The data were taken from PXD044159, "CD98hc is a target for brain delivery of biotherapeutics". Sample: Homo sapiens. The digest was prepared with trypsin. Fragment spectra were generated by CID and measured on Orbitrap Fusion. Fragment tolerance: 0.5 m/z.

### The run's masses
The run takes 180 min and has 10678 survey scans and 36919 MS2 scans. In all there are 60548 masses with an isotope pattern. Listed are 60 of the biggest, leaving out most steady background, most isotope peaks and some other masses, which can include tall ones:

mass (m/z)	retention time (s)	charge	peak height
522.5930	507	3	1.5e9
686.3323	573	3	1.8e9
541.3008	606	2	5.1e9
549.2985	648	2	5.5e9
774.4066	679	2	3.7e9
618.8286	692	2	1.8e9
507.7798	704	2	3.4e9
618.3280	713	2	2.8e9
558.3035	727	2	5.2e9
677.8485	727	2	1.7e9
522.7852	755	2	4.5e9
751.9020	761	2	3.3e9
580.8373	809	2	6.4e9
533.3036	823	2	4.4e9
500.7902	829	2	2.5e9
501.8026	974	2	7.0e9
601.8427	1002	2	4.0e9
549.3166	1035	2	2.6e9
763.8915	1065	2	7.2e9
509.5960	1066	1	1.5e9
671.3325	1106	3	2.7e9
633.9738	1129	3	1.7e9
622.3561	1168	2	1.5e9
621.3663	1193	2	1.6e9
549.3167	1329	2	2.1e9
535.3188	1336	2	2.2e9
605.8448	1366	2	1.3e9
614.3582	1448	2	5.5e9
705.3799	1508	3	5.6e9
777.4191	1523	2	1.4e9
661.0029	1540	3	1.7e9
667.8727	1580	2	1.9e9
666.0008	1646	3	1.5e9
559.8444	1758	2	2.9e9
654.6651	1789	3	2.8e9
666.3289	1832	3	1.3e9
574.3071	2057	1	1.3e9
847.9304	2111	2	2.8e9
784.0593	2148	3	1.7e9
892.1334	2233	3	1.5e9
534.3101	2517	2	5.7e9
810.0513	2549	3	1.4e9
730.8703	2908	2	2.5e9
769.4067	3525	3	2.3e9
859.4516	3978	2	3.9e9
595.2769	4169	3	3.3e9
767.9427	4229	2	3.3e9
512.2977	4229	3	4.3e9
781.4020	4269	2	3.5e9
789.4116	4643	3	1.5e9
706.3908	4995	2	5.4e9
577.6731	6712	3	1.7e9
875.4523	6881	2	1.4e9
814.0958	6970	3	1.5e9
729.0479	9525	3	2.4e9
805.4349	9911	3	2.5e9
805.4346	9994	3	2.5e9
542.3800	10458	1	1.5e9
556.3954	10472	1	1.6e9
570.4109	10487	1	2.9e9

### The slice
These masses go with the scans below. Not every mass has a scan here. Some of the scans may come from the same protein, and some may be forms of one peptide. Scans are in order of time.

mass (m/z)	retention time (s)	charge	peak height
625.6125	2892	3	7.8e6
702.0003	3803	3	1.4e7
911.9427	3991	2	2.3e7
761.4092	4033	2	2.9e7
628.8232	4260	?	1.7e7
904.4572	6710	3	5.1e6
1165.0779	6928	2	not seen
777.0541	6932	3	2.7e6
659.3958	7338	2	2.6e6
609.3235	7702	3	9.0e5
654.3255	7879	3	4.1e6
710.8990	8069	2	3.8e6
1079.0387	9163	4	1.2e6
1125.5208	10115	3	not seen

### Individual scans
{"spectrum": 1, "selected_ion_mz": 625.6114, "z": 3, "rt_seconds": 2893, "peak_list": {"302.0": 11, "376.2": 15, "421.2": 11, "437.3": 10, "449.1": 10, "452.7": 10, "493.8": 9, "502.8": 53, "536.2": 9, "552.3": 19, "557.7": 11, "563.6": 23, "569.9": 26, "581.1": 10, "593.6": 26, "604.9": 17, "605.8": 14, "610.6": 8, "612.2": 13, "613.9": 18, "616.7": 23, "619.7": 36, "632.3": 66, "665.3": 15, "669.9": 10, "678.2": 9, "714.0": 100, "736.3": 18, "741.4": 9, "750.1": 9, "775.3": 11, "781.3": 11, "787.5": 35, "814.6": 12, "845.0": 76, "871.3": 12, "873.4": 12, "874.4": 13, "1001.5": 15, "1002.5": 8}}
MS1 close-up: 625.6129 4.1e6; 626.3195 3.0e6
Candidate: GEDFYC(+57.02)VTC(+57.02)HETK(+229.16) - secure
From: Four and a half LIM domains protein 1 (FHL1, Q13642)
Peak assignments: y9++ at 714.0 | y11++ at 845.0 | y8++ at 632.3 | y6++ at 502.8 | parent-H2O+++ at 619.7 | y10++ at 787.5 | y7++ at 552.3 | y1 at 376.2 | b5 at 612.2 | b7 at 871.3 | b3 at 302.0 | b9-H2O++ or y11-H2O+++ at 557.7 | b4 at 449.1 | b12-H2O++ at 741.4 | b12++ at 750.1

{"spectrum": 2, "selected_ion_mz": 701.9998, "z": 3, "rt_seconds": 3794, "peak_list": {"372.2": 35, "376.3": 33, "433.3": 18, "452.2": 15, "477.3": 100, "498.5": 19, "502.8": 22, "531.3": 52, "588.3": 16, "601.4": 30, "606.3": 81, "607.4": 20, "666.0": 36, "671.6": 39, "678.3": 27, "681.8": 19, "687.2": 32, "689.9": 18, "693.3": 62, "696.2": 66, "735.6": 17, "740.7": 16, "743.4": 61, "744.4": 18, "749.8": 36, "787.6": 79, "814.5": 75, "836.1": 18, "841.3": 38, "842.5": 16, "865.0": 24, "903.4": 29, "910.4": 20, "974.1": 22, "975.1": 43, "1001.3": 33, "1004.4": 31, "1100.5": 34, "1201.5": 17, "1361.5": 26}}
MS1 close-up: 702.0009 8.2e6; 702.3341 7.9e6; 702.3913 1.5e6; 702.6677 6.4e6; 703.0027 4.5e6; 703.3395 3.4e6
Compared with scan 1, the neutral mass is about 229.17 Da heavier. Shared peaks include that scan's y1, y6++ and y10++. Shifted by that mass, divided by the ion's charge: scan 1's b3 to 531.3, b4 to 678.3, b5 to 841.3, b7 to 1100.5, b12++ to 865.0.
Candidate: (+229.16)-GEDFYC(+57.02)VTC(+57.02)HETK(+229.16) - secure
From: Four and a half LIM domains protein 1 (FHL1, Q13642)
Peak assignments: y2 at 477.3 | y3 at 606.3 | y10++ at 787.6 | b11++ at 814.5 | parent-H2O+++ at 696.2 | y4 at 743.4 | b3 at 531.3 | b5 at 841.3 | b10++ at 749.8 | y4++ at 372.2 | b7 at 1100.5 | b6 at 1001.3 | y1 at 376.3 | y6 at 1004.4 | b8++ at 601.4 | y5 at 903.4 | b4 at 678.3 | b9 at 1361.5 | b12++ at 865.0 | y6++ at 502.8 | y3 isotope at 607.4 | y4 isotope at 744.4 | b8 at 1201.5 | y3-H2O at 588.3 | y5++ at 452.2

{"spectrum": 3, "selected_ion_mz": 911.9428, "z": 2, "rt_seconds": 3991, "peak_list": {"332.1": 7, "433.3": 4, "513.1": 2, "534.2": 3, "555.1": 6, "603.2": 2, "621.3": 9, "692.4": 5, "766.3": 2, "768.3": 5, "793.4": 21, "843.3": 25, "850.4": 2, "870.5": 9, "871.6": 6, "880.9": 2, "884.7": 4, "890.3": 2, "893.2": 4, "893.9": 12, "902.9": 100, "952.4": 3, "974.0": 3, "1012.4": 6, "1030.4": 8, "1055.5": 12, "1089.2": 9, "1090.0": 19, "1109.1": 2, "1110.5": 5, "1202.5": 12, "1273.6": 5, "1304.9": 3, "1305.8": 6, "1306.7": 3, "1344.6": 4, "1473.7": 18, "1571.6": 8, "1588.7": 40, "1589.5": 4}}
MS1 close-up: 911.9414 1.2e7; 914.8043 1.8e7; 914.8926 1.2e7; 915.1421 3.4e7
Candidate: HPDEAAFFDTASTGK(+229.16) - secure
From: Fibrinogen alpha chain (FGA, P02671)
Peak assignments: parent-H2O++ at 902.9 | y13 at 1588.7 | y14++ at 843.3 | y6 at 793.4 | y12 at 1473.7 | y9 at 1202.5 | y8 at 1055.5 | y4 or b6 at 621.3 | b9 at 1030.4 | y13-NH3 at 1571.6 | b3-H2O at 332.1 | b9-H2O at 1012.4 | y10 at 1273.6 | y5 at 692.4 | b7 at 768.3 | y2 at 433.3 | y13 isotope at 1589.5 | y11 at 1344.6 | y3 at 534.2 | b6-H2O at 603.2

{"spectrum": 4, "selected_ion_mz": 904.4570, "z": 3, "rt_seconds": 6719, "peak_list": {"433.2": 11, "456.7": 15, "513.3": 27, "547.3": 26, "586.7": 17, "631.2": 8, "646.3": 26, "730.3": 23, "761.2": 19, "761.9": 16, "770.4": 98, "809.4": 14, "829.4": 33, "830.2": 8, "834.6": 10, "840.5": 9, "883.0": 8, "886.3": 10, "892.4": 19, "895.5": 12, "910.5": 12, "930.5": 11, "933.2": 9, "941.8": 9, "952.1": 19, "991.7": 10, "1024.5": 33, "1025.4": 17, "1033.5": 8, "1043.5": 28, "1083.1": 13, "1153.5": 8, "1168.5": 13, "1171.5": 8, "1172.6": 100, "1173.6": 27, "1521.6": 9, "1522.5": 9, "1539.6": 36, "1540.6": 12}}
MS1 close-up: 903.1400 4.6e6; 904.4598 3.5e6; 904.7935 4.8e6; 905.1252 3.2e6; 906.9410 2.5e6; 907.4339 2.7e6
Candidate: (+229.16)-GGSEAVVTLEPC(+57.02)EGADTYVNGK(+229.16) - secure
From: Kinesin-like protein KIF1A (KIF1A, Q12756)
Peak assignments: b10 at 1172.6 | y12++ at 770.4 | y12 at 1539.6 | b18-H2O++ at 1024.5 | b7 at 829.4 | b9 at 1043.5 | y7++ at 513.3 | b10 isotope at 1173.6 | y4 at 646.3 | y3 at 547.3 | b6 at 730.3 | b17++ at 952.1 | y12-H2O++ at 761.2 | y6-H2O or b16-H2O++ at 892.4 | y7 at 1025.4 | b10++ at 586.7 | y5 at 809.4 | b19++ at 1083.1 | b21++ at 1168.5 | y12 isotope at 1540.6 | y6 at 910.5 | b8 at 930.5 | y2 at 433.2 | y13++ or b15-H2O++ at 834.6 | y16++ at 991.7 | y15++ at 941.8 | y12-H2O at 1521.6 | y12-H2O isotope at 1522.5 | b5 at 631.2 | b18++ at 1033.5 | y9 at 1153.5 | b7 isotope at 830.2

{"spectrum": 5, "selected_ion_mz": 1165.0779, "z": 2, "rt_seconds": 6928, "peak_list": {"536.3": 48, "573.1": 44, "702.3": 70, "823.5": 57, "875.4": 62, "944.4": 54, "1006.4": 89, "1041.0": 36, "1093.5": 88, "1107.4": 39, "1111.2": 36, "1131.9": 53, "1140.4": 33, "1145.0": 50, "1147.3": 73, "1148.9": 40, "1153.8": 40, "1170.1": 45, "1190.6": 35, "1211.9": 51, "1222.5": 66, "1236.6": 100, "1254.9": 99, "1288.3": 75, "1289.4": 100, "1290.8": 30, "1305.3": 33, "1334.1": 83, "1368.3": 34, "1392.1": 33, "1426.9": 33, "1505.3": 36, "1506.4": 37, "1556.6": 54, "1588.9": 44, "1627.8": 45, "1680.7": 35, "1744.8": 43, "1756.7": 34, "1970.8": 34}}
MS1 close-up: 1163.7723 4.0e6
Candidate: (+229.16)-ETLEAGNYESPMELC(+57.02)K(+229.16) - secure
From: PH-interacting protein (PHIP, Q8WWQ0)
Peak assignments: b9 at 1236.6 | y6 at 1006.4 | y7 at 1093.5 | b4 at 702.3 | y8 at 1222.5 | b7 at 944.4 | y11 at 1556.6 | y2 at 536.3 | y12 at 1627.8 | b3 at 573.1 | b8 at 1107.4 | b13 at 1680.7 | y13 at 1756.7 | y15 at 1970.8

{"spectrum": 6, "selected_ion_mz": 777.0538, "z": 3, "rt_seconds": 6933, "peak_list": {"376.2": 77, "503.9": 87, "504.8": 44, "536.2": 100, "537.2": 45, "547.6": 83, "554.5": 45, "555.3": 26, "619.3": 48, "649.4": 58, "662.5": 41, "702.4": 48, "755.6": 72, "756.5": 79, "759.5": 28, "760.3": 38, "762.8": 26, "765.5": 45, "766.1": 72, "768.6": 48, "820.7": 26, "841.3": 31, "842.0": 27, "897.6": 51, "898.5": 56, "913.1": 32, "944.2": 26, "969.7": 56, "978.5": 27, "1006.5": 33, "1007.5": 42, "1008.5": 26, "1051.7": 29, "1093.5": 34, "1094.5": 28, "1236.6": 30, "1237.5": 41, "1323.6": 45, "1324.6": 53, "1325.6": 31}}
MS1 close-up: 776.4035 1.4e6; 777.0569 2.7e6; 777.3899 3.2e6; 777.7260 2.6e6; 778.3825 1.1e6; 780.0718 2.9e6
Same neutral mass as scan 5, in a different charge state and at about the same time. Recurring here: that scan's b4, b9, y2, y6 and y7.
Candidate: (+229.16)-ETLEAGNYESPMELC(+57.02)K(+229.16) - probable
From: PH-interacting protein (PHIP, Q8WWQ0)
Peak assignments: y2 at 536.2 | y6++ at 503.9 | y1 at 376.2 | y3 at 649.4 | b14++ at 897.6 | b4 at 702.4 | b9++ at 619.3 | y2 isotope at 537.2 | b10 at 1323.6 | b8++ at 554.5 | b10++ at 662.5 | y7 at 1093.5 | y6 at 1006.5 | b13++ at 841.3 | b9 at 1236.6 | y7 isotope at 1094.5 | b3-H2O at 555.3

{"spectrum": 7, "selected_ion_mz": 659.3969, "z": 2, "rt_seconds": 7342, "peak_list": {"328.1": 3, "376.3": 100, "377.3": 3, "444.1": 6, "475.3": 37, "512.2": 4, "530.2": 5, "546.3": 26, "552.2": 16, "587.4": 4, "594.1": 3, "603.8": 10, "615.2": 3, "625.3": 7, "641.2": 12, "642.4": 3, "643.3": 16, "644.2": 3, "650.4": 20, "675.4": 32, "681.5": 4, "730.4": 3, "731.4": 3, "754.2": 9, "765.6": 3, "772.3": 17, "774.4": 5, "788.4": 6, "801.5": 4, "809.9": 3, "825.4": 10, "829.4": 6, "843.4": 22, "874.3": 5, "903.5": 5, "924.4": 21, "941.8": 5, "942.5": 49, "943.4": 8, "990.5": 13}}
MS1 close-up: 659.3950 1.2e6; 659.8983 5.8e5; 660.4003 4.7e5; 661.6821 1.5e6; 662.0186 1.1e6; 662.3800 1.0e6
Candidate: TLISDIEAVK(+229.16) - secure
From: Tetraspanin-14 (TSPAN14, Q8NG11)
Peak assignments: y1 at 376.3 | b9 at 942.5 | y2 at 475.3 | y4 at 675.4 | y3 at 546.3 | b8 at 843.4 | b9-H2O at 924.4 | parent-H2O++ at 650.4 | b7 at 772.3 | b6 at 643.3 | y8++ at 552.2 | y7 at 990.5 | b8-H2O at 825.4 | b7-H2O at 754.2 | b9 isotope at 943.4 | b6-H2O at 625.3 | y5 at 788.4 | y6 at 903.5 | b5 at 530.2 | b5-H2O at 512.2 | b6 isotope at 644.2 | b3 at 328.1 | y1 isotope at 377.3

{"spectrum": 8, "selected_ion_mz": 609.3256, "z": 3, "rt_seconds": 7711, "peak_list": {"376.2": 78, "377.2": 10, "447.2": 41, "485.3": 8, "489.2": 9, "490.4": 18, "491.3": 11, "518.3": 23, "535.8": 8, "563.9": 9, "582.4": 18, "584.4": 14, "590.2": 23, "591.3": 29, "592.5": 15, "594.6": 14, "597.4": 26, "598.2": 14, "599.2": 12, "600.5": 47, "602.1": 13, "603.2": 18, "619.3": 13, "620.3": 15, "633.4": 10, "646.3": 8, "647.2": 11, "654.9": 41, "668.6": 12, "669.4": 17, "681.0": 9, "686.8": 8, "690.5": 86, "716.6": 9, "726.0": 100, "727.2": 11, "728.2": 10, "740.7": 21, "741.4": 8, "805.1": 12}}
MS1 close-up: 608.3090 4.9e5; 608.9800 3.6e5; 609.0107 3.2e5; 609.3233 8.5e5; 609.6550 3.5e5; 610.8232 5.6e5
Candidate: FFVADTANEALEAAK(+229.16) - probable
From: Succinate--CoA ligase [GDP-forming] subunit beta, mitochondrial (SUCLG2, Q96I99)
Peak assignments: b14++ at 726.0 | b13++ at 690.5 | y1 at 376.2 | y2 at 447.2 | b12++ at 654.9 | b11++ at 590.2 | y3 at 518.3 | y4 at 647.2 | y1 isotope at 377.2

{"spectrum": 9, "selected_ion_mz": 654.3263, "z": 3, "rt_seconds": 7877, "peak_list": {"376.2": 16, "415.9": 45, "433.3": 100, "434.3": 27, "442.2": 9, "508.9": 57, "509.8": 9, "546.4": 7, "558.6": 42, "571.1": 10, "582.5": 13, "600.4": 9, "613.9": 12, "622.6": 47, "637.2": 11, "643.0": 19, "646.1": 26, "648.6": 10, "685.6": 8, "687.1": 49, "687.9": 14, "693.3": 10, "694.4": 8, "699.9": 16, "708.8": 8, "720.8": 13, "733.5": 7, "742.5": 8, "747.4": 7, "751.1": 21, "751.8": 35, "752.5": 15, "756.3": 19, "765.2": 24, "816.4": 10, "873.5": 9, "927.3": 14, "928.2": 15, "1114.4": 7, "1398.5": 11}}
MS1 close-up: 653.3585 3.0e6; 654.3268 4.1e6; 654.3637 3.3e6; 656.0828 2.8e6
Candidate: ESNEEEQVWHFLGK(+229.16) - secure
From: Inorganic pyrophosphatase 2, mitochondrial (PPA2, Q9H2U2)
Peak assignments: y2 at 433.3 | y6++ at 508.9 | y9++ at 687.1 | y8++ at 622.6 | y5++ at 415.9 | y7++ at 558.6 | y10++ at 751.8 | y2 isotope at 434.3 | b12++ at 765.2 | b12-NH3++ or b12-H2O++ at 756.3 | y1 at 376.2 | b8-H2O at 927.3 | y12+++ at 582.5 | y11++ at 816.4 | parent-H2O+++ at 648.6 | y4 at 693.3 | b5-H2O at 571.1 | b4-H2O at 442.2 | y10-H2O++ at 742.5 | b11++ at 708.8 | b9-NH3 at 1114.4 | y3 at 546.4

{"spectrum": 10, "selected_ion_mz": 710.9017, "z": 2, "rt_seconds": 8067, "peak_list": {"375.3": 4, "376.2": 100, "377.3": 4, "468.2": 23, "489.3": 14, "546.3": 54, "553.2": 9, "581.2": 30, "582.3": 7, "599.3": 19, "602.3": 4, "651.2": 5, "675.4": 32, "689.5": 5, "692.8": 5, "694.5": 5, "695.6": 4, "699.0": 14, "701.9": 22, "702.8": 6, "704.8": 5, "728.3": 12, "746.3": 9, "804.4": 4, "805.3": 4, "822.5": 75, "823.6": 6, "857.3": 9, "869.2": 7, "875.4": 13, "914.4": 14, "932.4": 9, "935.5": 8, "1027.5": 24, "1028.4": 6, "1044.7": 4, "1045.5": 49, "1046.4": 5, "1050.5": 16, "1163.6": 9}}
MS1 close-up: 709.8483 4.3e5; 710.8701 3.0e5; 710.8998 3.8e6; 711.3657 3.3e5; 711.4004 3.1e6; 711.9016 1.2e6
Candidate: EQIDIFEGIK(+229.16) - secure
From: Succinate--CoA ligase [GDP-forming] subunit beta, mitochondrial (SUCLG2, Q96I99)
Peak assignments: y1 at 376.2 | y5 at 822.5 | y3 at 546.3 | b9 at 1045.5 | y4 at 675.4 | b5-H2O at 581.2 | b9-H2O at 1027.5 | b4-H2O at 468.2 | parent-H2O++ at 701.9 | b5 at 599.3 | y7 at 1050.5 | y2 at 489.3 | b8-H2O at 914.4 | b7 at 875.4 | b6-H2O at 728.3 | y8 at 1163.6 | b6 at 746.3 | b7-H2O at 857.3 | b8 at 932.4 | y6 at 935.5 | y5 isotope at 823.6 | b9 isotope at 1046.4 | y1 isotope at 377.3 | y5-H2O at 804.4

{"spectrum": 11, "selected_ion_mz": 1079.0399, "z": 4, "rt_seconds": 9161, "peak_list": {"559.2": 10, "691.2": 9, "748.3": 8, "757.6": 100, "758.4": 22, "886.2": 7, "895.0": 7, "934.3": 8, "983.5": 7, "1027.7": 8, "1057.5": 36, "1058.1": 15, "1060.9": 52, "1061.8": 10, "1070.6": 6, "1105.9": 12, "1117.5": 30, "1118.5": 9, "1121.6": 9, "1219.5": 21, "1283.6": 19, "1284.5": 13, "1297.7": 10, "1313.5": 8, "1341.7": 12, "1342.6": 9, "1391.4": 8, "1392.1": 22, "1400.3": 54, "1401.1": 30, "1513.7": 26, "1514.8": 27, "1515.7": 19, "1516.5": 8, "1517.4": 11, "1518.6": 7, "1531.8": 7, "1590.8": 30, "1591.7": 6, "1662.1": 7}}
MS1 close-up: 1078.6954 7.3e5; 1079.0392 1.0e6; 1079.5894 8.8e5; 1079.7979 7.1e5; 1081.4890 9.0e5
Candidate: (+229.16)-IVEGQGQGADVGPSADEVNNNTC(+57.02)SAVPPEGLLLDSSEK(+229.16) picked at isotope +1 - uncertain; or (+229.16)-IVEGQGQ(+0.98)GADVGPSADEVNNNTC(+57.02)SAVPPEGLLLDSSEK(+229.16) - outside chance
From: Kinesin-like protein KIF1A (KIF1A, Q12756), if the peptide is right
Peak assignments, taking the likeliest candidate: y12++ at 757.6 | b26++ at 1400.3 | y12 at 1513.7 | b11 at 1283.6 | b11 isotope at 1284.5 | b25-H2O++ at 1341.7 | y19-H2O++ at 1121.6 | b26-H2O++ at 1391.4 | y15++ at 886.2

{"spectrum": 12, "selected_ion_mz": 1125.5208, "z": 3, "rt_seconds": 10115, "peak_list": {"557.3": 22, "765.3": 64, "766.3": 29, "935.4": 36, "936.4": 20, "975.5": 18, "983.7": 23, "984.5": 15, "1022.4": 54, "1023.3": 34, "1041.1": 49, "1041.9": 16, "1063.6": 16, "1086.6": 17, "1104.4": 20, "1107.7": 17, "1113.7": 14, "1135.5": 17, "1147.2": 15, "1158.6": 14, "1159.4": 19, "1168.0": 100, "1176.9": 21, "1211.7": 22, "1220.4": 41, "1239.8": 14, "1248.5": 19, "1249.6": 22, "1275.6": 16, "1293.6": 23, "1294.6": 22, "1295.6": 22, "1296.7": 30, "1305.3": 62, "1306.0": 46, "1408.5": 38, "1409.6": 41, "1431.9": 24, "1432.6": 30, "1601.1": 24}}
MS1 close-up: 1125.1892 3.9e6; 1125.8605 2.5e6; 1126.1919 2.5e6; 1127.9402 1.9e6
Candidate: none found

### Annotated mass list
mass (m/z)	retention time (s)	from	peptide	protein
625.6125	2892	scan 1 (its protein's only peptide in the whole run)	GEDFYC(+57.02)VTC(+57.02)HETK(+229.16)	FHL1 (rests on one peptide)
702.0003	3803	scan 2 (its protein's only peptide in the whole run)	(+229.16)-GEDFYC(+57.02)VTC(+57.02)HETK(+229.16)	FHL1 (rests on one peptide)
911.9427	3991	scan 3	HPDEAAFFDTASTGK(+229.16)	FGA
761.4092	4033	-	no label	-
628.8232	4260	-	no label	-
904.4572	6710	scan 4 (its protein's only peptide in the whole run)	(+229.16)-GGSEAVVTLEPC(+57.02)EGADTYVNGK(+229.16)	KIF1A (rests on one peptide)
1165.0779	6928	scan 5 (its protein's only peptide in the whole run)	(+229.16)-ETLEAGNYESPMELC(+57.02)K(+229.16)	PHIP (rests on one peptide)
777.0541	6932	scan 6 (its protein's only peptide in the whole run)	(+229.16)-ETLEAGNYESPMELC(+57.02)K(+229.16)	PHIP (rests on one peptide)
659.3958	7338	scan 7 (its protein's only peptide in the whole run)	TLISDIEAVK(+229.16)	TSPAN14 (rests on one peptide)
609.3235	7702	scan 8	FFVADTANEALEAAK(+229.16)	SUCLG2
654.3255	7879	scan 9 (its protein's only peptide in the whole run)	ESNEEEQVWHFLGK(+229.16)	PPA2 (rests on one peptide)
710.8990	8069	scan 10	EQIDIFEGIK(+229.16)	SUCLG2
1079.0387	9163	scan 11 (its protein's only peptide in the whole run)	(+229.16)-IVEGQGQGADVGPSADEVNNNTC(+57.02)SAVPPEGLLLDSSEK(+229.16) picked at isotope +1 (only a guess)	KIF1A, if the peptide is right (rests on one peptide)
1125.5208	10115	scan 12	no label	-

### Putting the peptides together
- Scans 8 and 10: 2 peptides of Succinate--CoA ligase [GDP-forming] subunit beta, mitochondrial (SUCLG2, Q96I99). These scans cover residues 59-73 and 191-200 of its 432 residues.